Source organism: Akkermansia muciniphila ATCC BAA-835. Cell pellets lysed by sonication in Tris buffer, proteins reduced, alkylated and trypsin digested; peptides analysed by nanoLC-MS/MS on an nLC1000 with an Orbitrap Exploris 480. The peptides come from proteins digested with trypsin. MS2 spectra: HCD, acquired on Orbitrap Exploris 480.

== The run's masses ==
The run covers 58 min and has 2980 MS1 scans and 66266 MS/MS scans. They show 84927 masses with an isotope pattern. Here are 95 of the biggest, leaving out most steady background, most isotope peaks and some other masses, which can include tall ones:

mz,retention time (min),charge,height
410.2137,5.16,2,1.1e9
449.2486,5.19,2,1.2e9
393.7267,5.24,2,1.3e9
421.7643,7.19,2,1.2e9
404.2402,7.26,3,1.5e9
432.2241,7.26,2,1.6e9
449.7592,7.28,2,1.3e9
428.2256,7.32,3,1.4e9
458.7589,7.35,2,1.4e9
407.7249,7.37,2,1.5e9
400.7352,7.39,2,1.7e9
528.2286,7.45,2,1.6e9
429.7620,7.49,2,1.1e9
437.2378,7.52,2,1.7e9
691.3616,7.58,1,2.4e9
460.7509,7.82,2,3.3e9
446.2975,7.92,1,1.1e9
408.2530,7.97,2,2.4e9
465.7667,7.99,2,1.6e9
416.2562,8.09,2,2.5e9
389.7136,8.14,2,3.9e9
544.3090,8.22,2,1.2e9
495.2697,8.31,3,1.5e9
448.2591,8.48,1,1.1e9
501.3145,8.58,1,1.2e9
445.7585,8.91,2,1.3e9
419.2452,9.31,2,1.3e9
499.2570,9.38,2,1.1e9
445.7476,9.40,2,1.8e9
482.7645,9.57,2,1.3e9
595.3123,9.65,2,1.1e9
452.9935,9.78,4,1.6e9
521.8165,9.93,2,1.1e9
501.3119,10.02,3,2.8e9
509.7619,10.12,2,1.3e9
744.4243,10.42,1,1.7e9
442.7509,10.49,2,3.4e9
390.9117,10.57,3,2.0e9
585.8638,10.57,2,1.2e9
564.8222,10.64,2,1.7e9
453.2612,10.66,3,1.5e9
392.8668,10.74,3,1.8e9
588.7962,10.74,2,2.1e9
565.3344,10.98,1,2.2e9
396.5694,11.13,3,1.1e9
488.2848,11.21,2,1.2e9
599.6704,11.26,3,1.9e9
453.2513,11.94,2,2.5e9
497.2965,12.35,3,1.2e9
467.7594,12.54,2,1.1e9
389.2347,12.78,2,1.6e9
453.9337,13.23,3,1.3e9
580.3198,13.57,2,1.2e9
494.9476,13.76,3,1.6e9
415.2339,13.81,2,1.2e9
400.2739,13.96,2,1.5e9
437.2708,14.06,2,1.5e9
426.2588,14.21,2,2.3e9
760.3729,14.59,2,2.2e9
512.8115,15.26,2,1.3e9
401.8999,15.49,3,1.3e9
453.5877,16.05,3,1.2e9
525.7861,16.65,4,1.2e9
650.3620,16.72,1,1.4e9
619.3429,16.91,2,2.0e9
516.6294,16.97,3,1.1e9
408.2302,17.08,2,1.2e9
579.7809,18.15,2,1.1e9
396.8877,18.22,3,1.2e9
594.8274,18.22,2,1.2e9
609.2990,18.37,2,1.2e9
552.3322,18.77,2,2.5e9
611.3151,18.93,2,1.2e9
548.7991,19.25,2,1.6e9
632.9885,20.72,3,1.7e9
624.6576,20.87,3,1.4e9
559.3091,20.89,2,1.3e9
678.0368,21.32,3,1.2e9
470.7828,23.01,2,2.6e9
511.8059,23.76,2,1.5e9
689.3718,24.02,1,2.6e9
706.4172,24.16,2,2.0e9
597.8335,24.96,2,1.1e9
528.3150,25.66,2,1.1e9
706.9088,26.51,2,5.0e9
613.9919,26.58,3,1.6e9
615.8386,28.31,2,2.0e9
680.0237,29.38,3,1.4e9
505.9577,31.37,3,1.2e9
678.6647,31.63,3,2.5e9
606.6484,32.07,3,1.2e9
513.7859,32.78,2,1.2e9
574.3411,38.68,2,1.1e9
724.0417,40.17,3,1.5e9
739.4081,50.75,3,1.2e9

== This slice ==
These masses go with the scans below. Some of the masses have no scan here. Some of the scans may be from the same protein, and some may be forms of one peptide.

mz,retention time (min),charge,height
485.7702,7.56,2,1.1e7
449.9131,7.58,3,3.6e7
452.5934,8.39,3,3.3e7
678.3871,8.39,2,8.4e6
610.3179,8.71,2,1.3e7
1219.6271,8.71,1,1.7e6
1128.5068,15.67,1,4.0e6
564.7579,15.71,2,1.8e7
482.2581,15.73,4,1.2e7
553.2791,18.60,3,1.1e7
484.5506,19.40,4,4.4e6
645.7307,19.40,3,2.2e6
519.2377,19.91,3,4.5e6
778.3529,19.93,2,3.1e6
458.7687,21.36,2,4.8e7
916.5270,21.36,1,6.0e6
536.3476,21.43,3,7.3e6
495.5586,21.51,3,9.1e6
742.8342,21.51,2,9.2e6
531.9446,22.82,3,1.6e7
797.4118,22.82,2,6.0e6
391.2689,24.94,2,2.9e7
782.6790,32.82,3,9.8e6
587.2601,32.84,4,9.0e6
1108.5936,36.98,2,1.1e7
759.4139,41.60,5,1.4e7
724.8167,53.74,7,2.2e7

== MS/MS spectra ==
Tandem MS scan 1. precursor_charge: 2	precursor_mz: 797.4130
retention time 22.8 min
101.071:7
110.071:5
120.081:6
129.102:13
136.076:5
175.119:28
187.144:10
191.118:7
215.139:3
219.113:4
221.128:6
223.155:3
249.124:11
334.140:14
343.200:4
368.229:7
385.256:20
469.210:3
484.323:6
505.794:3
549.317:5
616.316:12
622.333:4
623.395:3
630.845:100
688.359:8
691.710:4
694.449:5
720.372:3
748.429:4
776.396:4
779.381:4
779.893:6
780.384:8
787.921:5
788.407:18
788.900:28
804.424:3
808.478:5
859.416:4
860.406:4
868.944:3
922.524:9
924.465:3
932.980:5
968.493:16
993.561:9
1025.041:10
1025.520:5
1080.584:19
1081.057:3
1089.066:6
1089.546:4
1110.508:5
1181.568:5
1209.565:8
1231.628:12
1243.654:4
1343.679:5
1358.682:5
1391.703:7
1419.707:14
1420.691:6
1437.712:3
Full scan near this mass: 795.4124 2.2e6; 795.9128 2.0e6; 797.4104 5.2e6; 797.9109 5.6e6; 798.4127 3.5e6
Best hit: AFDYSANNARVPLR
Confidence: 99%
Also possible: none
Protein: Uncharacterized protein (Amuc_1169, B2URA9)
Marked peaks:
101.071:7 "unknown"
110.071:5 "unknown"
120.081:6 "immonium F"
129.102:13 "unknown"
136.076:5 "immonium Y"
175.119:28 "y1"
187.144:10 "unknown"
191.118:7 "a2"
215.139:3 "unknown"
219.113:4 "b2"
221.128:6 "unknown"
223.155:3 "unknown"
249.124:11 "unknown"
334.140:14 "b3"
343.200:4 "unknown"
368.229:7 "y3-NH3"
385.256:20 "y3"
469.210:3 "unknown"
484.323:6 "y4"
505.794:3 "y9^2+"
549.317:5 "y10^2+"
616.316:12 "unknown"
622.333:4 "y11-NH3^2+"
623.395:3 "y5-NH3"
630.845:100 "y11^2+"
688.359:8 "y12^2+"
691.710:4 "unknown"
694.449:5 "unknown"
720.372:3 "unknown"
748.429:4 "unknown"
776.396:4 "unknown"
779.381:4 "unknown"
779.893:6 "unknown"
780.384:8 "unknown"
787.921:5 "unknown"
788.407:18 "precursor-H2O^2+"
788.900:28 "precursor-NH3^2+"
804.424:3 "unknown"
808.478:5 "y7-NH3"
859.416:4 "unknown"
860.406:4 "unknown"
868.944:3 "unknown"
922.524:9 "y8-NH3"
924.465:3 "unknown"
932.980:5 "unknown"
968.493:16 "unknown"
993.561:9 "y9-NH3"
1025.041:10 "unknown"
1025.520:5 "unknown"
1080.584:19 "y10-NH3"
1081.057:3 "unknown"
1089.066:6 "unknown"
1089.546:4 "unknown"
1110.508:5 "b10"
1181.568:5 "a11"
1209.565:8 "b11"
1231.628:12 "unknown"
1243.654:4 "y11-NH3"
1343.679:5 "unknown"
1358.682:5 "y12-NH3"
1391.703:7 "a13"
1419.707:14 "b13"
1420.691:6 "unknown"
1437.712:3 "unknown"

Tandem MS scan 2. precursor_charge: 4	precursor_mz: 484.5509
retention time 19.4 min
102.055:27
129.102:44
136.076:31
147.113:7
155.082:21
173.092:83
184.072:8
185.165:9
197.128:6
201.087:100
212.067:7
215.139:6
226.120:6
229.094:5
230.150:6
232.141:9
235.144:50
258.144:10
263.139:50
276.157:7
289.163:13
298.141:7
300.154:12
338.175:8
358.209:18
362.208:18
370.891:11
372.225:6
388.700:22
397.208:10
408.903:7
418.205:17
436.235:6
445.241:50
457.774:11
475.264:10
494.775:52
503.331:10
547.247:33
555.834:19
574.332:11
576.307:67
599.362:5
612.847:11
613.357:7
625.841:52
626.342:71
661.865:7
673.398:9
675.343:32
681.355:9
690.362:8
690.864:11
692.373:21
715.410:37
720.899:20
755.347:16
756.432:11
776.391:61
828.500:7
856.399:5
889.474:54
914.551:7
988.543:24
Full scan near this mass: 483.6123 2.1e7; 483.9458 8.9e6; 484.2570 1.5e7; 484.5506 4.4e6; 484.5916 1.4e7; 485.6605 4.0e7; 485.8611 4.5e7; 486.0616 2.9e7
Best hit: KALVKGEVPVGAIVVKDGR
Confidence: 90%
Also possible: none
Protein: tRNA-specific adenosine deaminase (tadA, B2UR34)
Marked peaks:
102.055:27 "immonium E"
129.102:44 "unknown"
136.076:31 "unknown"
147.113:7 "unknown"
155.082:21 "unknown"
173.092:83 "unknown"
184.072:8 "unknown"
185.165:9 "unknown"
197.128:6 "unknown"
201.087:100 "unknown"
212.067:7 "unknown"
215.139:6 "unknown"
226.120:6 "unknown"
229.094:5 "unknown"
230.150:6 "unknown"
232.141:9 "y2"
235.144:50 "unknown"
258.144:10 "unknown"
263.139:50 "unknown"
276.157:7 "unknown"
289.163:13 "unknown"
298.141:7 "unknown"
300.154:12 "unknown"
338.175:8 "unknown"
358.209:18 "unknown"
362.208:18 "unknown"
370.891:11 "y11^3+"
372.225:6 "unknown"
388.700:22 "unknown"
397.208:10 "unknown"
408.903:7 "unknown"
418.205:17 "unknown"
436.235:6 "unknown"
445.241:50 "unknown"
457.774:11 "y9^2+"
475.264:10 "y4"
494.775:52 "unknown"
503.331:10 "unknown"
547.247:33 "unknown"
555.834:19 "y11^2+"
574.332:11 "y5"
576.307:67 "unknown"
599.362:5 "unknown"
612.847:11 "unknown"
613.357:7 "unknown"
625.841:52 "unknown"
626.342:71 "unknown"
661.865:7 "unknown"
673.398:9 "y6"
675.343:32 "unknown"
681.355:9 "unknown"
690.362:8 "unknown"
690.864:11 "unknown"
692.373:21 "unknown"
715.410:37 "unknown"
720.899:20 "unknown"
755.347:16 "unknown"
756.432:11 "unknown"
776.391:61 "unknown"
828.500:7 "unknown"
856.399:5 "unknown"
889.474:54 "unknown"
914.551:7 "y9"
988.543:24 "unknown"
Looks chimeric with: AEVYVLTKEEGGR/3 at m/z 484.26, with 201.087 [b2]; 289.163 [y3]; 300.154 [b3]; 418.205 [y4]; 547.247 [y5]; 675.343 [y6]; 776.391 [y7]; 889.474 [y8]; 988.543 [y9]

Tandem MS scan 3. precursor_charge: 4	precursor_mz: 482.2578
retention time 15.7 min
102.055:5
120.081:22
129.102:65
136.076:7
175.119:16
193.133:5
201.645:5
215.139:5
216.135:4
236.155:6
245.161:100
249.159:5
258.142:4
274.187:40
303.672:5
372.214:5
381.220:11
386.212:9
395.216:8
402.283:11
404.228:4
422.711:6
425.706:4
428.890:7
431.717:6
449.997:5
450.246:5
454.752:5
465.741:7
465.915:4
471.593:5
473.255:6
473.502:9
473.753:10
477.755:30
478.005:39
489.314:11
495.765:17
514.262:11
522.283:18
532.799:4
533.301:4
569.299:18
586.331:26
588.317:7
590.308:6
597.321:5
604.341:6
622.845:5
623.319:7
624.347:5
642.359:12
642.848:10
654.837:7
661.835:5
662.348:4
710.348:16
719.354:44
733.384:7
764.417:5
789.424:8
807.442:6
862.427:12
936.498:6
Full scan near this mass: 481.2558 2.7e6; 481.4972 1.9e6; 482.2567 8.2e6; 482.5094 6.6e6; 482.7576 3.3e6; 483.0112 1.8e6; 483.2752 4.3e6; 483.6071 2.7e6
Best hit: no confident match

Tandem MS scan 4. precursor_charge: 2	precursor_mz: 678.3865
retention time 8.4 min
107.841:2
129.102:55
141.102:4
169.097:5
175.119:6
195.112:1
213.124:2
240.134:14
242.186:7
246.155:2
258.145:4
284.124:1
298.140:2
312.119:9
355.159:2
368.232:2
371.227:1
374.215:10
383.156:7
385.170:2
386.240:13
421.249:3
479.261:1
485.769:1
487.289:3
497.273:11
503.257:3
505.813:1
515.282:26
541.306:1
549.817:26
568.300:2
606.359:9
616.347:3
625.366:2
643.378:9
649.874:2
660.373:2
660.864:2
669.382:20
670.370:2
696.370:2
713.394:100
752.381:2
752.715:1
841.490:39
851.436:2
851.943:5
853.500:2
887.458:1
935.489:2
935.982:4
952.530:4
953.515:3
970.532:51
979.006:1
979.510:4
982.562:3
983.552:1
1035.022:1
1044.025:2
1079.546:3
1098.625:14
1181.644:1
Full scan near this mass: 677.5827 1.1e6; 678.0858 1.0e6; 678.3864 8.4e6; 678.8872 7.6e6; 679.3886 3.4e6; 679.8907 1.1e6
Best hit: GSIKEKPIEGAAR
Confidence: 99%
Also possible: none
Protein: Uncharacterized protein (Amuc_1169, B2URA9)
Marked peaks:
107.841:2 "unknown"
129.102:55 "unknown"
141.102:4 "unknown"
169.097:5 "unknown"
175.119:6 "y1"
195.112:1 "unknown"
213.124:2 "unknown"
240.134:14 "b3-H2O"
242.186:7 "internal IK"
246.155:2 "y2"
258.145:4 "b3"
284.124:1 "unknown"
298.140:2 "unknown"
312.119:9 "unknown"
355.159:2 "unknown"
368.232:2 "b4-H2O"
371.227:1 "internal IKE"
374.215:10 "y4"
383.156:7 "unknown"
385.170:2 "unknown"
386.240:13 "b4"
421.249:3 "y8^2+"
479.261:1 "unknown"
485.769:1 "y9^2+"
487.289:3 "a5"
497.273:11 "b5-H2O"
503.257:3 "y5"
505.813:1 "unknown"
515.282:26 "b5"
541.306:1 "y10-NH3^2+"
549.817:26 "y10^2+"
568.300:2 "unknown"
606.359:9 "y11^2+"
616.347:3 "y6"
625.366:2 "b6-H2O"
643.378:9 "b6"
649.874:2 "y12^2+"
660.373:2 "unknown"
660.864:2 "unknown"
669.382:20 "precursor-H2O^2+"
670.370:2 "unknown"
696.370:2 "y7-NH3"
713.394:100 "y7"
752.381:2 "unknown"
752.715:1 "unknown"
841.490:39 "y8"
851.436:2 "unknown"
851.943:5 "unknown"
853.500:2 "unknown"
887.458:1 "unknown"
935.489:2 "unknown"
935.982:4 "unknown"
952.530:4 "unknown"
953.515:3 "unknown"
970.532:51 "y9"
979.006:1 "unknown"
979.510:4 "unknown"
982.562:3 "b9"
983.552:1 "unknown"
1035.022:1 "unknown"
1044.025:2 "unknown"
1079.546:3 "unknown"
1098.625:14 "y10"
1181.644:1 "b12"

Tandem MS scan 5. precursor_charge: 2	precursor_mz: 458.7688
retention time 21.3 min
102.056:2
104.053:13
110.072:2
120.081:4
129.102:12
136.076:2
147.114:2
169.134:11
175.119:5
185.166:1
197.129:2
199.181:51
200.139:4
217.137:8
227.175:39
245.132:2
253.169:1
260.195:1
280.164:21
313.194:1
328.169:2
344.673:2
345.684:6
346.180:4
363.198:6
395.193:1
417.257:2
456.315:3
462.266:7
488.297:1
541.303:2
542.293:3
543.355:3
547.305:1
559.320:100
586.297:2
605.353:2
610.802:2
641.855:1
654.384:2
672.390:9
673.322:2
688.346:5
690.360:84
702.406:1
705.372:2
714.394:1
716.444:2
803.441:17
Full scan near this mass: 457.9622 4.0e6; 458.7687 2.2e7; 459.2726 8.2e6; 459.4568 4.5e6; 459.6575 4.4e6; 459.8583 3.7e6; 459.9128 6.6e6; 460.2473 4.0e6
Best hit: IIMPVSTR
Confidence: 98%
Also possible: none
Protein: Uncharacterized protein (Amuc_1169, B2URA9)
Marked peaks:
102.056:2 "unknown"
104.053:13 "immonium M"
110.072:2 "unknown"
120.081:4 "unknown"
129.102:12 "unknown"
136.076:2 "unknown"
147.114:2 "unknown"
169.134:11 "internal PV-CO"
175.119:5 "y1"
185.166:1 "unknown"
197.129:2 "internal PV"
199.181:51 "a2"
200.139:4 "unknown"
217.137:8 "internal IM-CO"
227.175:39 "b2"
245.132:2 "internal IM"
253.169:1 "unknown"
260.195:1 "unknown"
280.164:21 "y5^2+"
313.194:1 "unknown"
328.169:2 "internal MPV"
344.673:2 "unknown"
345.684:6 "y6^2+"
346.180:4 "unknown"
363.198:6 "y3"
395.193:1 "unknown"
417.257:2 "unknown"
456.315:3 "unknown"
462.266:7 "y4"
488.297:1 "unknown"
541.303:2 "unknown"
542.293:3 "y5-NH3"
543.355:3 "unknown"
547.305:1 "unknown"
559.320:100 "y5"
586.297:2 "unknown"
605.353:2 "unknown"
610.802:2 "unknown"
641.855:1 "unknown"
654.384:2 "unknown"
672.390:9 "unknown"
673.322:2 "unknown"
688.346:5 "unknown"
690.360:84 "y6"
702.406:1 "unknown"
705.372:2 "unknown"
714.394:1 "unknown"
716.444:2 "unknown"
803.441:17 "y7"

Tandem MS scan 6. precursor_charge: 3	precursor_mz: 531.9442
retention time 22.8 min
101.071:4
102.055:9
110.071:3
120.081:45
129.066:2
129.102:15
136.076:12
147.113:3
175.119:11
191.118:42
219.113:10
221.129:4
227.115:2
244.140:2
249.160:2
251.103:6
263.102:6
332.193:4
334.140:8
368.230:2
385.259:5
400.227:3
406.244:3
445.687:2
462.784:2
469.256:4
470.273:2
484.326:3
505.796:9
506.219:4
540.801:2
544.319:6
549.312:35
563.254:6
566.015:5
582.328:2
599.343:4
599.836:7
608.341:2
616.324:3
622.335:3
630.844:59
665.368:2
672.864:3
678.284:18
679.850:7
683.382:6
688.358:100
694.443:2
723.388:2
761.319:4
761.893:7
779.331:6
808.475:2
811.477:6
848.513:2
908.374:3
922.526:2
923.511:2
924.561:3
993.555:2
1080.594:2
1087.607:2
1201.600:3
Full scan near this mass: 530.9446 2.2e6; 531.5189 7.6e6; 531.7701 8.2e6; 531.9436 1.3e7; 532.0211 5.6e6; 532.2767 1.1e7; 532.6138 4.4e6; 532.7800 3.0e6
The same neutral mass as scan 1, in a different charge state and at about the same time. Recurring here: that scan's b3, y1, y3, y4, y9^2+, y10^2+, y11^2+ and y12^2+.
Best hit: AFDYSANNARVPLR
Confidence: 99%
Also possible: none
Protein: Uncharacterized protein (Amuc_1169, B2URA9)
Marked peaks:
101.071:4 "unknown"
102.055:9 "unknown"
110.071:3 "unknown"
120.081:45 "immonium F"
129.066:2 "unknown"
129.102:15 "unknown"
136.076:12 "immonium Y"
147.113:3 "unknown"
175.119:11 "y1"
191.118:42 "a2"
219.113:10 "b2"
221.129:4 "unknown"
227.115:2 "unknown"
244.140:2 "unknown"
249.160:2 "unknown"
251.103:6 "internal YS"
263.102:6 "internal FD"
332.193:4 "unknown"
334.140:8 "b3"
368.230:2 "y3-NH3"
385.259:5 "y3"
400.227:3 "unknown"
406.244:3 "unknown"
445.687:2 "unknown"
462.784:2 "unknown"
469.256:4 "unknown"
470.273:2 "y8^2+"
484.326:3 "y4"
505.796:9 "y9^2+"
506.219:4 "unknown"
540.801:2 "y10-NH3^2+"
544.319:6 "unknown"
549.312:35 "y10^2+"
563.254:6 "unknown"
566.015:5 "unknown"
582.328:2 "unknown"
599.343:4 "unknown"
599.836:7 "unknown"
608.341:2 "unknown"
616.324:3 "unknown"
622.335:3 "y11-NH3^2+"
630.844:59 "y11^2+"
665.368:2 "unknown"
672.864:3 "unknown"
678.284:18 "unknown"
679.850:7 "y12-NH3^2+"
683.382:6 "unknown"
688.358:100 "y12^2+"
694.443:2 "y6-NH3"
723.388:2 "unknown"
761.319:4 "unknown"
761.893:7 "y13^2+"
779.331:6 "unknown"
808.475:2 "y7-NH3"
811.477:6 "unknown"
848.513:2 "unknown"
908.374:3 "unknown"
922.526:2 "y8-NH3"
923.511:2 "unknown"
924.561:3 "unknown"
993.555:2 "y9-NH3"
1080.594:2 "y10-NH3"
1087.607:2 "unknown"
1201.600:3 "unknown"

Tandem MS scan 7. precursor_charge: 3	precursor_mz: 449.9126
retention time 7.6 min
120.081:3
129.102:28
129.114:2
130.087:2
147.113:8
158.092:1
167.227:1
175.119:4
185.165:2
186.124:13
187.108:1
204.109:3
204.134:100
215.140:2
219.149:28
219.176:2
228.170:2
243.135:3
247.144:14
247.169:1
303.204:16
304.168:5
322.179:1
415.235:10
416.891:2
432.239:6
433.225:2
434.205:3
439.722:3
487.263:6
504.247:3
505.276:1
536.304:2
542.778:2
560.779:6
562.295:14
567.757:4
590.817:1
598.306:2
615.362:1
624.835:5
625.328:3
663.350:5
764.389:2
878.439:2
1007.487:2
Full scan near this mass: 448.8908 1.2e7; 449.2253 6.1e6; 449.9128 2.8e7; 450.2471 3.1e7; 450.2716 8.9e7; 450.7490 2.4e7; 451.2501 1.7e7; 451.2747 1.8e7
Best hit: VKLENTTGSDRK
Confidence: 99%
Also possible: none
Protein: Uncharacterized protein (Amuc_1169, B2URA9)
Marked peaks:
120.081:3 "unknown"
129.102:28 "y1-H2O"
129.114:2 "immonium R"
130.087:2 "y1-NH3"
147.113:8 "y1"
158.092:1 "unknown"
167.227:1 "unknown"
175.119:4 "unknown"
185.165:2 "unknown"
186.124:13 "unknown"
187.108:1 "unknown"
204.109:3 "unknown"
204.134:100 "unknown"
215.140:2 "unknown"
219.149:28 "unknown"
219.176:2 "unknown"
228.170:2 "b2"
243.135:3 "unknown"
247.144:14 "unknown"
247.169:1 "unknown"
303.204:16 "unknown"
304.168:5 "unknown"
322.179:1 "unknown"
415.235:10 "unknown"
416.891:2 "y11^3+"
432.239:6 "unknown"
433.225:2 "unknown"
434.205:3 "unknown"
439.722:3 "y8^2+"
487.263:6 "y4-H2O"
504.247:3 "y9^2+"
505.276:1 "y4"
536.304:2 "unknown"
542.778:2 "unknown"
560.779:6 "y10^2+"
562.295:14 "y5"
567.757:4 "unknown"
590.817:1 "unknown"
598.306:2 "unknown"
615.362:1 "unknown"
624.835:5 "y11^2+"
625.328:3 "unknown"
663.350:5 "y6"
764.389:2 "y7"
878.439:2 "y8"
1007.487:2 "y9"

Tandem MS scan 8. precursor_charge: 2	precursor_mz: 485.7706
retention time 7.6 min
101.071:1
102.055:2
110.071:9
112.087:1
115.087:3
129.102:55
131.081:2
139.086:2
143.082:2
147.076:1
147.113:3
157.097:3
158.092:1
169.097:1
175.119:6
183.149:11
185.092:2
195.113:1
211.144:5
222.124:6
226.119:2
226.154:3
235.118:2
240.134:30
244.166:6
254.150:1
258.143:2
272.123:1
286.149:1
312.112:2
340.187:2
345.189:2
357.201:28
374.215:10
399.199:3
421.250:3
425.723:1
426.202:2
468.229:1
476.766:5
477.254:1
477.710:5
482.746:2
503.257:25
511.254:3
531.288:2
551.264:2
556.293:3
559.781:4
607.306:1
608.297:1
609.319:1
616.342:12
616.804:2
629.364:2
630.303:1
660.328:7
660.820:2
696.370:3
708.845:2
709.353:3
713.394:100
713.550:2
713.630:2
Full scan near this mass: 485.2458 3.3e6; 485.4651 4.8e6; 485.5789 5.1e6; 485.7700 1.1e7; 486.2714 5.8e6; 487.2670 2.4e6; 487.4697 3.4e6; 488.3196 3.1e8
Relative to scan 4, this peptide measures about 385.23 Da lighter. Shared peaks include scan 4's y1, y4, y5, y6, y7 and y8^2+. Shifted by that mass, divided by the ion's charge: that scan's b6 to 258.143 (b2 here), y10^2+ to 357.201 (y7^2+ here).
Best hit: EKPIEGAAR
Confidence: 95%
Also possible: none
Protein: Uncharacterized protein (Amuc_1169, B2URA9)
Marked peaks:
101.071:1 "unknown"
102.055:2 "a1"
110.071:9 "unknown"
112.087:1 "immonium R-NH3"
115.087:3 "internal AA-CO"
129.102:55 "unknown"
131.081:2 "unknown"
139.086:2 "unknown"
143.082:2 "internal AA"
147.076:1 "unknown"
147.113:3 "unknown"
157.097:3 "unknown"
158.092:1 "y1-NH3"
169.097:1 "unknown"
175.119:6 "y1"
183.149:11 "internal PI-CO"
185.092:2 "unknown"
195.113:1 "unknown"
211.144:5 "internal PI"
222.124:6 "unknown"
226.119:2 "unknown"
226.154:3 "internal KP"
235.118:2 "unknown"
240.134:30 "b2-H2O"
244.166:6 "unknown"
254.150:1 "unknown"
258.143:2 "b2"
272.123:1 "unknown"
286.149:1 "unknown"
312.112:2 "unknown"
340.187:2 "internal PIE"
345.189:2 "unknown"
357.201:28 "y7^2+"
374.215:10 "y4"
399.199:3 "unknown"
421.250:3 "y8^2+"
425.723:1 "unknown"
426.202:2 "unknown"
468.229:1 "unknown"
476.766:5 "precursor-H2O^2+"
477.254:1 "precursor-NH3^2+"
477.710:5 "unknown"
482.746:2 "unknown"
503.257:25 "y5"
511.254:3 "unknown"
531.288:2 "unknown"
551.264:2 "unknown"
556.293:3 "unknown"
559.781:4 "unknown"
607.306:1 "unknown"
608.297:1 "unknown"
609.319:1 "unknown"
616.342:12 "y6"
616.804:2 "unknown"
629.364:2 "unknown"
630.303:1 "unknown"
660.328:7 "unknown"
660.820:2 "unknown"
696.370:3 "y7-NH3"
708.845:2 "unknown"
709.353:3 "unknown"
713.394:100 "y7"
713.550:2 "unknown"
713.630:2 "unknown"

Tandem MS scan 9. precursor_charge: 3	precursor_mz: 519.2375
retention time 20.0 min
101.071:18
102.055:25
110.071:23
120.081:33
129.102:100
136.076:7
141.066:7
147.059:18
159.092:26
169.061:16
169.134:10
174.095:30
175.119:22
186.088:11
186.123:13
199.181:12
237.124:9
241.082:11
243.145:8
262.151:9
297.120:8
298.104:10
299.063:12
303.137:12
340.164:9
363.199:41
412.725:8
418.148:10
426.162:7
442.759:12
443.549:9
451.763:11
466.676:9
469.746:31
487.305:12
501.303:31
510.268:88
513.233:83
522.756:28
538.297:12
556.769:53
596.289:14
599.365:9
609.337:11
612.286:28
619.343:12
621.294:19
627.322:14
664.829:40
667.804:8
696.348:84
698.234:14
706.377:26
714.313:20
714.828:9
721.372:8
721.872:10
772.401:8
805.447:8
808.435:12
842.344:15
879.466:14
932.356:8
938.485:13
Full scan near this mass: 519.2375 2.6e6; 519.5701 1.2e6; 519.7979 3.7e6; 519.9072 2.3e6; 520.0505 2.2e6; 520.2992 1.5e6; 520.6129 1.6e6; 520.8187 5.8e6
Best hit: QGEEC[Propionamide]GGKWFTSR
Confidence: 90%
Also possible: none
Protein: Uncharacterized protein (Amuc_1169, B2URA9)
Marked peaks:
101.071:18 "a1"
102.055:25 "immonium E"
110.071:23 "unknown"
120.081:33 "immonium F"
129.102:100 "unknown"
136.076:7 "unknown"
141.066:7 "unknown"
147.059:18 "unknown"
159.092:26 "immonium W"
169.061:16 "b2-NH3"
169.134:10 "unknown"
174.095:30 "unknown"
175.119:22 "y1"
186.088:11 "b2"
186.123:13 "internal GK"
199.181:12 "unknown"
237.124:9 "unknown"
241.082:11 "unknown"
243.145:8 "internal GGK"
262.151:9 "y2"
297.120:8 "b3-H2O"
298.104:10 "b3-NH3"
299.063:12 "unknown"
303.137:12 "unknown"
340.164:9 "y5-NH3^2+"
363.199:41 "y3"
412.725:8 "y6^2+"
418.148:10 "unknown"
426.162:7 "b4-H2O"
442.759:12 "unknown"
443.549:9 "unknown"
451.763:11 "unknown"
466.676:9 "unknown"
469.746:31 "y8^2+"
487.305:12 "unknown"
501.303:31 "unknown"
510.268:88 "y4"
513.233:83 "precursor-H2O^3+"
522.756:28 "unknown"
538.297:12 "unknown"
556.769:53 "y9^2+"
596.289:14 "unknown"
599.365:9 "unknown"
609.337:11 "unknown"
612.286:28 "y10-H2O^2+"
619.343:12 "unknown"
621.294:19 "y10^2+"
627.322:14 "unknown"
664.829:40 "unknown"
667.804:8 "unknown"
696.348:84 "y5"
698.234:14 "unknown"
706.377:26 "unknown"
714.313:20 "unknown"
714.828:9 "unknown"
721.372:8 "unknown"
721.872:10 "unknown"
772.401:8 "unknown"
805.447:8 "unknown"
808.435:12 "unknown"
842.344:15 "b8-H2O"
879.466:14 "unknown"
932.356:8 "unknown"
938.485:13 "y8"

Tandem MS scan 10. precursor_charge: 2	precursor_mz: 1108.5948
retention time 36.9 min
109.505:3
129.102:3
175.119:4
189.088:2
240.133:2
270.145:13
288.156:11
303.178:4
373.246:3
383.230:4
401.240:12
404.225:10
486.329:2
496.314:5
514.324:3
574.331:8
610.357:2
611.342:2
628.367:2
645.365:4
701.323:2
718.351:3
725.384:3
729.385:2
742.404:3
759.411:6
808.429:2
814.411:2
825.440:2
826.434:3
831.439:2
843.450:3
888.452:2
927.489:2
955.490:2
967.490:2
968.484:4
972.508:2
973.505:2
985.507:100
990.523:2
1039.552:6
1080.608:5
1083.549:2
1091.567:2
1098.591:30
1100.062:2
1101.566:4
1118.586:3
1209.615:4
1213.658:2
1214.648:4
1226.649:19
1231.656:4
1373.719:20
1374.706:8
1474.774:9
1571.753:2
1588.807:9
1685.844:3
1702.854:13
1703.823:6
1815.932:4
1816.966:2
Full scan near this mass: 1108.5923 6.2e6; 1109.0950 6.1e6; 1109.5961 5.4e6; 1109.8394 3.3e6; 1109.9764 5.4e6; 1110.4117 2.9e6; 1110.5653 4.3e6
Best hit: TSVLLNNTFQLPENAGITGAR
Confidence: 99%
Also possible: none
Protein: Uncharacterized protein (Amuc_1169, B2URA9)
Marked peaks:
109.505:3 "unknown"
129.102:3 "unknown"
175.119:4 "y1"
189.088:2 "b2"
240.133:2 "unknown"
270.145:13 "b3-H2O"
288.156:11 "b3"
303.178:4 "y3"
373.246:3 "a4"
383.230:4 "b4-H2O"
401.240:12 "b4"
404.225:10 "y4"
486.329:2 "a5"
496.314:5 "b5-H2O"
514.324:3 "b5"
574.331:8 "y6"
610.357:2 "b6-H2O"
611.342:2 "b6-NH3"
628.367:2 "b6"
645.365:4 "y7"
701.323:2 "unknown"
718.351:3 "unknown"
725.384:3 "b7-NH3"
729.385:2 "unknown"
742.404:3 "b7"
759.411:6 "y8"
808.429:2 "unknown"
814.411:2 "unknown"
825.440:2 "b8-H2O"
826.434:3 "b8-NH3"
831.439:2 "unknown"
843.450:3 "b8"
888.452:2 "y9"
927.489:2 "unknown"
955.490:2 "unknown"
967.490:2 "y10-H2O"
968.484:4 "y10-NH3"
972.508:2 "b9-H2O"
973.505:2 "b9-NH3"
985.507:100 "y10"
990.523:2 "b9"
1039.552:6 "unknown"
1080.608:5 "unknown"
1083.549:2 "unknown"
1091.567:2 "unknown"
1098.591:30 "y11"
1100.062:2 "unknown"
1101.566:4 "b10-NH3"
1118.586:3 "b10"
1209.615:4 "y12-NH3"
1213.658:2 "b11-H2O"
1214.648:4 "b11-NH3"
1226.649:19 "y12"
1231.656:4 "unknown"
1373.719:20 "y13"
1374.706:8 "unknown"
1474.774:9 "y14"
1571.753:2 "unknown"
1588.807:9 "y15"
1685.844:3 "unknown"
1702.854:13 "y16"
1703.823:6 "unknown"
1815.932:4 "y17"
1816.966:2 "unknown"

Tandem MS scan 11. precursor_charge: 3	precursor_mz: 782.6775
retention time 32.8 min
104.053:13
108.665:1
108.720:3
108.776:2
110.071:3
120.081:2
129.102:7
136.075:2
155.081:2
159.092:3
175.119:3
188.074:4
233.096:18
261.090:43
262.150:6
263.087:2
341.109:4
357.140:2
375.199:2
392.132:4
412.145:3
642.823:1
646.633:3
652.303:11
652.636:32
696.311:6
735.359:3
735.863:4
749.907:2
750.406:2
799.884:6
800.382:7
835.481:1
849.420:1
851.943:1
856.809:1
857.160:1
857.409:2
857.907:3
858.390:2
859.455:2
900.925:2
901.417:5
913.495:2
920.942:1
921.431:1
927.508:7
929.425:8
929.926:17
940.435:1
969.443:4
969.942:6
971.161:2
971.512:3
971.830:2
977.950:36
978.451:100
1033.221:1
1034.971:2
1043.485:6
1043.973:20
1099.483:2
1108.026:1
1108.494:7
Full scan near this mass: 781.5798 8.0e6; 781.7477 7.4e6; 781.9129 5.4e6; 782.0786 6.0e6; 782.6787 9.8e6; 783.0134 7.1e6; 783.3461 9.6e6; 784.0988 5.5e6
Best hit: MEMPGSDEWFMRQAMKESR
Confidence: 99%
Also possible: none
Protein: tRNA-specific adenosine deaminase (tadA, B2UR34)
Marked peaks:
104.053:13 "immonium M"
108.665:1 "unknown"
108.720:3 "unknown"
108.776:2 "unknown"
110.071:3 "unknown"
120.081:2 "immonium F"
129.102:7 "unknown"
136.075:2 "unknown"
155.081:2 "unknown"
159.092:3 "immonium W"
175.119:3 "y1"
188.074:4 "unknown"
233.096:18 "a2"
261.090:43 "b2"
262.150:6 "y2"
263.087:2 "unknown"
341.109:4 "unknown"
357.140:2 "internal PGSD"
375.199:2 "unknown"
392.132:4 "b3"
412.145:3 "unknown"
642.823:1 "unknown"
646.633:3 "unknown"
652.303:11 "y16^3+"
652.636:32 "unknown"
696.311:6 "unknown"
735.359:3 "y11^2+"
735.863:4 "y11^2+ 13C"
749.907:2 "unknown"
750.406:2 "unknown"
799.884:6 "y12^2+"
800.382:7 "y12^2+ 13C"
835.481:1 "unknown"
849.420:1 "y7"
851.943:1 "unknown"
856.809:1 "unknown"
857.160:1 "unknown"
857.409:2 "y13^2+"
857.907:3 "y13^2+ 13C"
858.390:2 "unknown"
859.455:2 "unknown"
900.925:2 "y14^2+"
901.417:5 "unknown"
913.495:2 "unknown"
920.942:1 "unknown"
921.431:1 "unknown"
927.508:7 "unknown"
929.425:8 "y15^2+"
929.926:17 "y15^2+ 13C"
940.435:1 "unknown"
969.443:4 "y16-NH3^2+"
969.942:6 "y16-NH3^2+ 13C"
971.161:2 "unknown"
971.512:3 "unknown"
971.830:2 "unknown"
977.950:36 "y16^2+"
978.451:100 "unknown"
1033.221:1 "unknown"
1034.971:2 "y17-NH3^2+"
1043.485:6 "y17^2+"
1043.973:20 "unknown"
1099.483:2 "y18-NH3^2+"
1108.026:1 "unknown"
1108.494:7 "unknown"

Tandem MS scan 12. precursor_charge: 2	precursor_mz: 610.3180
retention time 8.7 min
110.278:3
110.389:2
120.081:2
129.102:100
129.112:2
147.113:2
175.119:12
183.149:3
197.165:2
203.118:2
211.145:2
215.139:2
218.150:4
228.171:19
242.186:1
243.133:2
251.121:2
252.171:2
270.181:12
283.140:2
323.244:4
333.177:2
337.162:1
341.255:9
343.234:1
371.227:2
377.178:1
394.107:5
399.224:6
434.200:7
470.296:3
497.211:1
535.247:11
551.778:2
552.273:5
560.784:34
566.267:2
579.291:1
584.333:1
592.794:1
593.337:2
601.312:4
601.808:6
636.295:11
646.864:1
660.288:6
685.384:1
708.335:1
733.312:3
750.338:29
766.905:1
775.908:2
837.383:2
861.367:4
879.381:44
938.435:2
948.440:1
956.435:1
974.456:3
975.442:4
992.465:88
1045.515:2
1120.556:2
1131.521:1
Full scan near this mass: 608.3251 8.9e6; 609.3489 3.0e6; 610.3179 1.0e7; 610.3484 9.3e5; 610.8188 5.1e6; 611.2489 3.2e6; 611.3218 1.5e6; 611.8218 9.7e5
Compared with scan 7, this peptide measures about 128.09 Da lighter. Recurring here: scan 7's b2. Shifted by that mass: scan 7's y4 to 377.178 (y3 here), y5 to 434.200 (y4 here), y6 to 535.247 (y5 here), y7 to 636.295 (y6 here), y8 to 750.338 (y7 here).
Best hit: VKLENTTGSDR
Confidence: 99%
Also possible: none
Protein: Uncharacterized protein (Amuc_1169, B2URA9)
Marked peaks:
110.278:3 "unknown"
110.389:2 "unknown"
120.081:2 "unknown"
129.102:100 "unknown"
129.112:2 "unknown"
147.113:2 "unknown"
175.119:12 "y1"
183.149:3 "unknown"
197.165:2 "unknown"
203.118:2 "unknown"
211.145:2 "b2-NH3"
215.139:2 "internal LE-CO"
218.150:4 "unknown"
228.171:19 "b2"
242.186:1 "internal KL"
243.133:2 "internal LE"
251.121:2 "unknown"
252.171:2 "unknown"
270.181:12 "unknown"
283.140:2 "unknown"
323.244:4 "b3-H2O"
333.177:2 "unknown"
337.162:1 "unknown"
341.255:9 "b3"
343.234:1 "unknown"
371.227:2 "internal KLE"
377.178:1 "y3"
394.107:5 "unknown"
399.224:6 "unknown"
434.200:7 "y4"
470.296:3 "b4"
497.211:1 "unknown"
535.247:11 "y5"
551.778:2 "y10-H2O^2+"
552.273:5 "y10-NH3^2+"
560.784:34 "y10^2+"
566.267:2 "unknown"
579.291:1 "unknown"
584.333:1 "unknown"
592.794:1 "unknown"
593.337:2 "unknown"
601.312:4 "precursor-H2O^2+"
601.808:6 "precursor-NH3^2+"
636.295:11 "y6"
646.864:1 "unknown"
660.288:6 "unknown"
685.384:1 "b6"
708.335:1 "unknown"
733.312:3 "y7-NH3"
750.338:29 "y7"
766.905:1 "unknown"
775.908:2 "unknown"
837.383:2 "unknown"
861.367:4 "y8-H2O"
879.381:44 "y8"
938.435:2 "unknown"
948.440:1 "unknown"
956.435:1 "unknown"
974.456:3 "y9-H2O"
975.442:4 "y9-NH3"
992.465:88 "y9"
1045.515:2 "b10"
1120.556:2 "y10"
1131.521:1 "unknown"

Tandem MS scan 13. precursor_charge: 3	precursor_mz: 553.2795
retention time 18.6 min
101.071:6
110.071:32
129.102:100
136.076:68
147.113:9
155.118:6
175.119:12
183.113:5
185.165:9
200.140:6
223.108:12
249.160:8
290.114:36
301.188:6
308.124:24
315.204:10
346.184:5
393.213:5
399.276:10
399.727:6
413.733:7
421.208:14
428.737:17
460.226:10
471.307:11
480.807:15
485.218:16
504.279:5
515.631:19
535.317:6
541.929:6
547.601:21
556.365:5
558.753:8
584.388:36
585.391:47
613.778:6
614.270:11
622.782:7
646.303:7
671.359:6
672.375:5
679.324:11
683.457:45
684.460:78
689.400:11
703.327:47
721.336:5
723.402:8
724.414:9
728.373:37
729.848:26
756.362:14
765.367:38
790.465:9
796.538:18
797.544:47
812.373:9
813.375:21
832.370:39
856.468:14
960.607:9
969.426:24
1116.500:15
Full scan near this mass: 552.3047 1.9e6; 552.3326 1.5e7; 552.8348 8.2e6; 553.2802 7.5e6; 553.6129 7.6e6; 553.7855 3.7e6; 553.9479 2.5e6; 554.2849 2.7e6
Best hit: KATLQFHEGWNGNR
Confidence: 99%
Also possible: none
Protein: Uncharacterized protein (Amuc_1169, B2URA9)
Marked peaks:
101.071:6 "immonium Q"
110.071:32 "immonium H"
129.102:100 "unknown"
136.076:68 "unknown"
147.113:9 "unknown"
155.118:6 "unknown"
175.119:12 "y1"
183.113:5 "b2-NH3"
185.165:9 "unknown"
200.140:6 "b2"
223.108:12 "unknown"
249.160:8 "unknown"
290.114:36 "unknown"
301.188:6 "b3"
308.124:24 "unknown"
315.204:10 "unknown"
346.184:5 "y3"
393.213:5 "unknown"
399.276:10 "unknown"
399.727:6 "unknown"
413.733:7 "b7^2+"
421.208:14 "unknown"
428.737:17 "unknown"
460.226:10 "y4"
471.307:11 "unknown"
480.807:15 "unknown"
485.218:16 "y8^2+"
504.279:5 "unknown"
515.631:19 "unknown"
535.317:6 "unknown"
541.929:6 "unknown"
547.601:21 "precursor-NH3^3+"
556.365:5 "unknown"
558.753:8 "y9^2+"
584.388:36 "unknown"
585.391:47 "unknown"
613.778:6 "y10-H2O^2+"
614.270:11 "y10-NH3^2+"
622.782:7 "y10^2+"
646.303:7 "y5"
671.359:6 "unknown"
672.375:5 "b6-NH3"
679.324:11 "y11^2+"
683.457:45 "unknown"
684.460:78 "unknown"
689.400:11 "b6"
703.327:47 "y6"
721.336:5 "y12-NH3^2+"
723.402:8 "unknown"
724.414:9 "unknown"
728.373:37 "unknown"
729.848:26 "y12^2+"
756.362:14 "y13-H2O^2+"
765.367:38 "y13^2+"
790.465:9 "unknown"
796.538:18 "unknown"
797.544:47 "unknown"
812.373:9 "unknown"
813.375:21 "unknown"
832.370:39 "y7"
856.468:14 "unknown"
960.607:9 "unknown"
969.426:24 "y8"
1116.500:15 "y9"
Looks chimeric with: GSYLVIRPAK/2 at m/z 552.33, with 147.113 [y1]; 308.124 [b3]; 315.204 [y3]; 421.208 [b4]; 471.307 [y4]; 584.388 [y5]; 683.457 [y6]; 796.538 [y7]

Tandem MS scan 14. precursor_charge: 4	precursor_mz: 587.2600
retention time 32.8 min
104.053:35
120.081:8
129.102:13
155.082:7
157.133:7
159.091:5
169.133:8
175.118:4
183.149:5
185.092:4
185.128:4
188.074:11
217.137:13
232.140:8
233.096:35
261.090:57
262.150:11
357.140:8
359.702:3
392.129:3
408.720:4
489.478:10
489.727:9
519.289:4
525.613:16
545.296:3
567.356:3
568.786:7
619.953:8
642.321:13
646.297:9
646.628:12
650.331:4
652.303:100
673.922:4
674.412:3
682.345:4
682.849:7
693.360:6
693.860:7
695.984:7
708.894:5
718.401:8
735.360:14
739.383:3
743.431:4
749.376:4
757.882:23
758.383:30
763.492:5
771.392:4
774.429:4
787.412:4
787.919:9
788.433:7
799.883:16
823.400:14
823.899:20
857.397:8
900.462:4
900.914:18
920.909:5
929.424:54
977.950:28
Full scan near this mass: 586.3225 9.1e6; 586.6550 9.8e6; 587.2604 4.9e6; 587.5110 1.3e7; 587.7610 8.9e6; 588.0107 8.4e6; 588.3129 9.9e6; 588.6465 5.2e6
The same neutral mass as scan 11, at another charge and at about the same time. Shared peaks include scan 11's y2, y11^2+, y12^2+, y13^2+, y14^2+, y15^2+, y16^2+ and y16^3+.
Best hit: MEMPGSDEWFMRQAMKESR
Confidence: 99%
Also possible: none
Protein: tRNA-specific adenosine deaminase (tadA, B2UR34)
Marked peaks:
104.053:35 "immonium M"
120.081:8 "immonium F"
129.102:13 "unknown"
155.082:7 "internal PG"
157.133:7 "unknown"
159.091:5 "immonium W"
169.133:8 "unknown"
175.118:4 "y1"
183.149:5 "unknown"
185.092:4 "unknown"
185.128:4 "unknown"
188.074:11 "unknown"
217.137:13 "unknown"
232.140:8 "unknown"
233.096:35 "a2"
261.090:57 "b2"
262.150:11 "y2"
357.140:8 "internal PGSD"
359.702:3 "unknown"
392.129:3 "b3"
408.720:4 "unknown"
489.478:10 "y16^4+"
489.727:9 "y16^4+ 13C"
519.289:4 "y4"
525.613:16 "unknown"
545.296:3 "unknown"
567.356:3 "unknown"
568.786:7 "y9^2+"
619.953:8 "y15^3+"
642.321:13 "y10^2+"
646.297:9 "unknown"
646.628:12 "unknown"
650.331:4 "y5"
652.303:100 "y16^3+"
673.922:4 "unknown"
674.412:3 "unknown"
682.345:4 "unknown"
682.849:7 "unknown"
693.360:6 "unknown"
693.860:7 "unknown"
695.984:7 "y17^3+"
708.894:5 "unknown"
718.401:8 "unknown"
735.360:14 "y11^2+"
739.383:3 "unknown"
743.431:4 "unknown"
749.376:4 "unknown"
757.882:23 "unknown"
758.383:30 "unknown"
763.492:5 "unknown"
771.392:4 "unknown"
774.429:4 "unknown"
787.412:4 "unknown"
787.919:9 "unknown"
788.433:7 "unknown"
799.883:16 "y12^2+"
823.400:14 "unknown"
823.899:20 "unknown"
857.397:8 "y13^2+"
900.462:4 "unknown"
900.914:18 "y14^2+"
920.909:5 "y15-NH3^2+"
929.424:54 "y15^2+"
977.950:28 "y16^2+"

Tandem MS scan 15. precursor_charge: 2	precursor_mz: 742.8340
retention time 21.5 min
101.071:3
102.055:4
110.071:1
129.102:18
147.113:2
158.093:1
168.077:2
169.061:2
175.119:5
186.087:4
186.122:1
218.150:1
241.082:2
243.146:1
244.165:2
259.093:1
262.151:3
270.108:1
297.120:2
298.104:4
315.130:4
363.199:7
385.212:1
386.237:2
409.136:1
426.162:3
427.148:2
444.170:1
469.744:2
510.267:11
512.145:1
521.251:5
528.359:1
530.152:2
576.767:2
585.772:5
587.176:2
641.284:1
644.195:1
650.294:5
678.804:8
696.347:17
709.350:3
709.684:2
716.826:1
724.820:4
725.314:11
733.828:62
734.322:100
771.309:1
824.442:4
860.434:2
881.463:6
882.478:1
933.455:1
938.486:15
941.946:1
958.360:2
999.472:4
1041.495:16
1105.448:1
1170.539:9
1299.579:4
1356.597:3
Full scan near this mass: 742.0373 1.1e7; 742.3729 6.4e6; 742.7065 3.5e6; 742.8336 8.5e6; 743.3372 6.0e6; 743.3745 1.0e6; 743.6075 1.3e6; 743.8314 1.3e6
Relative to scan 9, the neutral mass is about 71.04 Da lighter. Shared peaks include that scan's b2, y1, y2, y3, y4, y5, y8 and y8^2+. Shifted by that mass, divided by the ion's charge: that scan's y9^2+ to 521.251, y10^2+ to 585.772.
Best hit: QGEECGGKWFTSR
Confidence: 99%
Also possible: none
Protein: Uncharacterized protein (Amuc_1169, B2URA9)
Marked peaks:
101.071:3 "a1"
102.055:4 "immonium E"
110.071:1 "unknown"
129.102:18 "unknown"
147.113:2 "unknown"
158.093:1 "a2"
168.077:2 "b2-H2O"
169.061:2 "b2-NH3"
175.119:5 "y1"
186.087:4 "b2"
186.122:1 "internal GK"
218.150:1 "unknown"
241.082:2 "internal EE-H2O"
243.146:1 "internal GGK"
244.165:2 "unknown"
259.093:1 "internal EE"
262.151:3 "y2"
270.108:1 "unknown"
297.120:2 "b3-H2O"
298.104:4 "b3-NH3"
315.130:4 "b3"
363.199:7 "y3"
385.212:1 "unknown"
386.237:2 "unknown"
409.136:1 "unknown"
426.162:3 "b4-H2O"
427.148:2 "b4-NH3"
444.170:1 "b4"
469.744:2 "y8^2+"
510.267:11 "y4"
512.145:1 "unknown"
521.251:5 "y9^2+"
528.359:1 "unknown"
530.152:2 "b5-NH3"
576.767:2 "y10-H2O^2+"
585.772:5 "y10^2+"
587.176:2 "b6-NH3"
641.284:1 "y11-H2O^2+"
644.195:1 "b7-NH3"
650.294:5 "y11^2+"
678.804:8 "y12^2+"
696.347:17 "y5"
709.350:3 "unknown"
709.684:2 "unknown"
716.826:1 "unknown"
724.820:4 "unknown"
725.314:11 "unknown"
733.828:62 "precursor-H2O^2+"
734.322:100 "precursor-NH3^2+"
771.309:1 "b8-H2O"
824.442:4 "y6"
860.434:2 "unknown"
881.463:6 "y7"
882.478:1 "unknown"
933.455:1 "unknown"
938.486:15 "y8"
941.946:1 "unknown"
958.360:2 "unknown"
999.472:4 "unknown"
1041.495:16 "y9"
1105.448:1 "b10-NH3"
1170.539:9 "y10"
1299.579:4 "y11"
1356.597:3 "y12"

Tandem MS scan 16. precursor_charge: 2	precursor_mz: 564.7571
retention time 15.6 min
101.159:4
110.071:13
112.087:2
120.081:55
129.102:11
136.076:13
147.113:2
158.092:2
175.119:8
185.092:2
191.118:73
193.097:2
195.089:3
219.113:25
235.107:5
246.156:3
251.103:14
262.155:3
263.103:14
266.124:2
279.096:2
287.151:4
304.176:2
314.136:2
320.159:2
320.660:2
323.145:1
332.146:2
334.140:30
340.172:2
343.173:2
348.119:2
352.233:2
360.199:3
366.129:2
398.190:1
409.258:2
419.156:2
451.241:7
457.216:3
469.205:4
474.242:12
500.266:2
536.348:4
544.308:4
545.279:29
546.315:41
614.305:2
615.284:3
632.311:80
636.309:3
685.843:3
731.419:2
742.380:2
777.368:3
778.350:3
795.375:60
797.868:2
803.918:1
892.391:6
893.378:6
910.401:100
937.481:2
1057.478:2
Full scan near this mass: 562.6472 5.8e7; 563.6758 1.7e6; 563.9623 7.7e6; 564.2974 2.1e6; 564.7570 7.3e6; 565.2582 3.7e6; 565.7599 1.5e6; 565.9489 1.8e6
Against scan 6, this peptide measures about 465.31 Da lighter. Recurring here: that scan's b2, b3 and y1. Shifted by that mass, divided by the ion's charge: scan 6's y11^2+ to 398.190 (y7^2+ here).
Best hit: AFDYSANNAR
Confidence: 99%
Also possible: none
Protein: Uncharacterized protein (Amuc_1169, B2URA9)
Marked peaks:
101.159:4 "unknown"
110.071:13 "unknown"
112.087:2 "immonium R-NH3"
120.081:55 "immonium F"
129.102:11 "unknown"
136.076:13 "immonium Y"
147.113:2 "unknown"
158.092:2 "y1-NH3"
175.119:8 "y1"
185.092:2 "unknown"
191.118:73 "a2"
193.097:2 "unknown"
195.089:3 "unknown"
219.113:25 "b2"
235.107:5 "internal FD-CO"
246.156:3 "y2"
251.103:14 "internal YS"
262.155:3 "unknown"
263.103:14 "internal FD"
266.124:2 "unknown"
279.096:2 "internal DY"
287.151:4 "unknown"
304.176:2 "unknown"
314.136:2 "unknown"
320.159:2 "unknown"
320.660:2 "unknown"
323.145:1 "unknown"
332.146:2 "unknown"
334.140:30 "b3"
340.172:2 "unknown"
343.173:2 "y3-NH3"
348.119:2 "internal DYS-H2O"
352.233:2 "unknown"
360.199:3 "y3"
366.129:2 "internal DYS"
398.190:1 "y7^2+"
409.258:2 "unknown"
419.156:2 "unknown"
451.241:7 "unknown"
457.216:3 "y4-NH3"
469.205:4 "unknown"
474.242:12 "y4"
500.266:2 "unknown"
536.348:4 "unknown"
544.308:4 "unknown"
545.279:29 "y5"
546.315:41 "unknown"
614.305:2 "y6-H2O"
615.284:3 "y6-NH3"
632.311:80 "y6"
636.309:3 "unknown"
685.843:3 "unknown"
731.419:2 "unknown"
742.380:2 "unknown"
777.368:3 "y7-H2O"
778.350:3 "y7-NH3"
795.375:60 "y7"
797.868:2 "unknown"
803.918:1 "unknown"
892.391:6 "y8-H2O"
893.378:6 "y8-NH3"
910.401:100 "y8"
937.481:2 "unknown"
1057.478:2 "y9"

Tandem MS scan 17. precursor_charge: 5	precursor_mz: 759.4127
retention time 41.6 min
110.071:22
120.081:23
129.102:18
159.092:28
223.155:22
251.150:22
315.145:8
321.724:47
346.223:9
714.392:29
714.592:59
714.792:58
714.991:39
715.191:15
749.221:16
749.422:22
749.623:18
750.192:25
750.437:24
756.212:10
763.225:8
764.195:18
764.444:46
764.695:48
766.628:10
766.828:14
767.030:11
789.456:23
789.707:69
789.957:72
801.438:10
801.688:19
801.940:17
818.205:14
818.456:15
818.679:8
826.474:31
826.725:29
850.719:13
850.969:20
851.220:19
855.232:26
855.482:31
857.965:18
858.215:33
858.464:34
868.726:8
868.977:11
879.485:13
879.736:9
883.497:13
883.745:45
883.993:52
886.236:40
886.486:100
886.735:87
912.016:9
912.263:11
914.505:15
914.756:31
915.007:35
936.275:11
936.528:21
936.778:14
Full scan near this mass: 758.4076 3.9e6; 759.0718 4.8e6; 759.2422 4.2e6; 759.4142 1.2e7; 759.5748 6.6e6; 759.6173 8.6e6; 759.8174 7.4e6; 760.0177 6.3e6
Best hit: unassigned

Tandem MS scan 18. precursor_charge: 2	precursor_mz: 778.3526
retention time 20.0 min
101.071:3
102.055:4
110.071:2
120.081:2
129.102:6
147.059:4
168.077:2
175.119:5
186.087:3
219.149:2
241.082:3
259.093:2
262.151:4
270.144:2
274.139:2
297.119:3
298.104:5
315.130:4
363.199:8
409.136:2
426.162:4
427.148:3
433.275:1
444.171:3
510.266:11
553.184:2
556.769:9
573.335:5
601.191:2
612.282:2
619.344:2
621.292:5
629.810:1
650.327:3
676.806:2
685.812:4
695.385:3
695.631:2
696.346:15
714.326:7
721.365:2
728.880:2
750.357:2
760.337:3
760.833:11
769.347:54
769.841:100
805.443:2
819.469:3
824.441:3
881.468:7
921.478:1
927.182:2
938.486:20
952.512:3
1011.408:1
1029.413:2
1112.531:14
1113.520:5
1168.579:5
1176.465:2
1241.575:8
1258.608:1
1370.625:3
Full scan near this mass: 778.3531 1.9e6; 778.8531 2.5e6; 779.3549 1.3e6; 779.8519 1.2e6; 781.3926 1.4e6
The same neutral mass as scan 9, in a different charge state and at about the same time. Shared peaks include that scan's y1, y2, y3, y4, y5, y8, y9^2+ and y10^2+.
Best hit: QGEEC[Propionamide]GGKWFTSR
Confidence: 90%
Also possible: none
Protein: Uncharacterized protein (Amuc_1169, B2URA9)
Marked peaks:
101.071:3 "a1"
102.055:4 "immonium E"
110.071:2 "unknown"
120.081:2 "immonium F"
129.102:6 "unknown"
147.059:4 "unknown"
168.077:2 "b2-H2O"
175.119:5 "y1"
186.087:3 "b2"
219.149:2 "unknown"
241.082:3 "internal EE-H2O"
259.093:2 "internal EE"
262.151:4 "y2"
270.144:2 "unknown"
274.139:2 "unknown"
297.119:3 "b3-H2O"
298.104:5 "b3-NH3"
315.130:4 "b3"
363.199:8 "y3"
409.136:2 "unknown"
426.162:4 "b4-H2O"
427.148:3 "b4-NH3"
433.275:1 "unknown"
444.171:3 "b4"
510.266:11 "y4"
553.184:2 "unknown"
556.769:9 "y9^2+"
573.335:5 "unknown"
601.191:2 "b5-NH3"
612.282:2 "y10-H2O^2+"
619.344:2 "unknown"
621.292:5 "y10^2+"
629.810:1 "unknown"
650.327:3 "unknown"
676.806:2 "y11-H2O^2+"
685.812:4 "y11^2+"
695.385:3 "unknown"
695.631:2 "unknown"
696.346:15 "y5"
714.326:7 "y12^2+"
721.365:2 "unknown"
728.880:2 "unknown"
750.357:2 "unknown"
760.337:3 "unknown"
760.833:11 "unknown"
769.347:54 "precursor-H2O^2+"
769.841:100 "precursor-NH3^2+"
805.443:2 "unknown"
819.469:3 "unknown"
824.441:3 "y6"
881.468:7 "y7"
921.478:1 "unknown"
927.182:2 "unknown"
938.486:20 "y8"
952.512:3 "unknown"
1011.408:1 "unknown"
1029.413:2 "b9-NH3"
1112.531:14 "y9"
1113.520:5 "unknown"
1168.579:5 "unknown"
1176.465:2 "unknown"
1241.575:8 "y10"
1258.608:1 "unknown"
1370.625:3 "y11"

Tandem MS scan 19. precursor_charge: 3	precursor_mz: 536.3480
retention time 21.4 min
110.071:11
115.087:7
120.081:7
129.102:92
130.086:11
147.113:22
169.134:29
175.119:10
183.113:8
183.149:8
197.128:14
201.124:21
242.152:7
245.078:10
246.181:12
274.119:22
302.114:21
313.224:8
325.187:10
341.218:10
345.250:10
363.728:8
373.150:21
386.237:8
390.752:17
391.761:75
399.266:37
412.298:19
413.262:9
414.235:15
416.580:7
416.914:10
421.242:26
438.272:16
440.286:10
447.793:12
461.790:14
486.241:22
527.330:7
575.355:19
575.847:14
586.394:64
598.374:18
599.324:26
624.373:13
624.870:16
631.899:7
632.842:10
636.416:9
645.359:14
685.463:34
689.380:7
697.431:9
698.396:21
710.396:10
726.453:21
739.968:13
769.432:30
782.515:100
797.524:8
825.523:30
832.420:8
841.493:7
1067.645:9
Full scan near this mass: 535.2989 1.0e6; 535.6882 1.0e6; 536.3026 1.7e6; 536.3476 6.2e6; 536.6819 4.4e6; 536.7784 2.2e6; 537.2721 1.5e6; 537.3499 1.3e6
Relative to scan 2, the neutral mass is about 328.15 Da lighter. Shifted by that mass, divided by the ion's charge: scan 2's y4 to 147.113 (y1 here), y5 to 246.181 (y2 here), y6 to 345.250 (y3 here), y9 to 586.394 (y6 here), y11^2+ to 391.761 (y8^2+ here).
Best hit: KALVKGEVPVGAIVVK
Confidence: 99%
Also possible: none
Protein: tRNA-specific adenosine deaminase (tadA, B2UR34)
Marked peaks:
110.071:11 "unknown"
115.087:7 "unknown"
120.081:7 "unknown"
129.102:92 "y1-H2O"
130.086:11 "y1-NH3"
147.113:22 "y1"
169.134:29 "internal VP-CO"
175.119:10 "unknown"
183.113:8 "b2-NH3"
183.149:8 "unknown"
197.128:14 "internal VP"
201.124:21 "unknown"
242.152:7 "internal GAI"
245.078:10 "unknown"
246.181:12 "y2"
274.119:22 "unknown"
302.114:21 "unknown"
313.224:8 "b3"
325.187:10 "internal PVGA"
341.218:10 "internal VGAI"
345.250:10 "y3"
363.728:8 "b7^2+"
373.150:21 "unknown"
386.237:8 "unknown"
390.752:17 "unknown"
391.761:75 "y8^2+"
399.266:37 "unknown"
412.298:19 "unknown"
413.262:9 "b8^2+"
414.235:15 "internal VKGE"
416.580:7 "unknown"
416.914:10 "unknown"
421.242:26 "unknown"
438.272:16 "internal PVGAI"
440.286:10 "unknown"
447.793:12 "unknown"
461.790:14 "b9^2+"
486.241:22 "unknown"
527.330:7 "unknown"
575.355:19 "b12^2+"
575.847:14 "unknown"
586.394:64 "y6"
598.374:18 "y12^2+"
599.324:26 "unknown"
624.373:13 "unknown"
624.870:16 "unknown"
631.899:7 "b13^2+"
632.842:10 "unknown"
636.416:9 "unknown"
645.359:14 "unknown"
685.463:34 "y7"
689.380:7 "unknown"
697.431:9 "unknown"
698.396:21 "unknown"
710.396:10 "unknown"
726.453:21 "b7"
739.968:13 "y15^2+"
769.432:30 "unknown"
782.515:100 "y8"
797.524:8 "a8"
825.523:30 "b8"
832.420:8 "unknown"
841.493:7 "unknown"
1067.645:9 "y11"

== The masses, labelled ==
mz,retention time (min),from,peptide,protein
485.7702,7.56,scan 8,EKPIEGAAR,Uncharacterized protein (B2URA9)
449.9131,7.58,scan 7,VKLENTTGSDRK,Uncharacterized protein (B2URA9)
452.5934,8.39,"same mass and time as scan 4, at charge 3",GSIKEKPIEGAAR,Uncharacterized protein (B2URA9)
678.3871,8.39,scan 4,GSIKEKPIEGAAR,Uncharacterized protein (B2URA9)
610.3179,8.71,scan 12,VKLENTTGSDR,Uncharacterized protein (B2URA9)
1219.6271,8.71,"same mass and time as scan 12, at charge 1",VKLENTTGSDR,Uncharacterized protein (B2URA9)
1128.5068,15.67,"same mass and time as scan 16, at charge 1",AFDYSANNAR,Uncharacterized protein (B2URA9)
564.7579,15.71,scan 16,AFDYSANNAR,Uncharacterized protein (B2URA9)
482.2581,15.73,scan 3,no label,-
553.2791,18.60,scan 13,KATLQFHEGWNGNR,Uncharacterized protein (B2URA9)
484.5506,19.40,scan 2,KALVKGEVPVGAIVVKDGR,tadA
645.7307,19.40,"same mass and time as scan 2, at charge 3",KALVKGEVPVGAIVVKDGR,tadA
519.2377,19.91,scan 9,QGEEC[Propionamide]GGKWFTSR,Uncharacterized protein (B2URA9)
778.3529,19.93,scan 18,QGEEC[Propionamide]GGKWFTSR,Uncharacterized protein (B2URA9)
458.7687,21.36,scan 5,IIMPVSTR,Uncharacterized protein (B2URA9)
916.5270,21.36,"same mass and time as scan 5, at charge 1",IIMPVSTR,Uncharacterized protein (B2URA9)
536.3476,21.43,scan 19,KALVKGEVPVGAIVVK,tadA
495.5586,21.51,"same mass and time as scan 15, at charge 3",QGEECGGKWFTSR,Uncharacterized protein (B2URA9)
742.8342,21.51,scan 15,QGEECGGKWFTSR,Uncharacterized protein (B2URA9)
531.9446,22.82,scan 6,AFDYSANNARVPLR,Uncharacterized protein (B2URA9)
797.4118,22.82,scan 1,AFDYSANNARVPLR,Uncharacterized protein (B2URA9)
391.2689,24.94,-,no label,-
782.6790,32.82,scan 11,MEMPGSDEWFMRQAMKESR,tadA
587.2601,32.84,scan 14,MEMPGSDEWFMRQAMKESR,tadA
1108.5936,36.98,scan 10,TSVLLNNTFQLPENAGITGAR,Uncharacterized protein (B2URA9)
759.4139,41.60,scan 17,no label,-
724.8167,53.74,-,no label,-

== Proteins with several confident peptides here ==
- Scans 1, 4, 5, 6, 7, 8, 9, 10, 12, 13, 15, 16 and 18: 10 peptides of Uncharacterized protein (Amuc_1169, B2URA9). These scans cover residues 42-80, 356-376, 382-407 and 414-421 of its 527 residues.
- Scans 2, 11, 14 and 19: 3 peptides of tRNA-specific adenosine deaminase (tadA, B2UR34). These scans cover residues 7-44 of its 181 residues.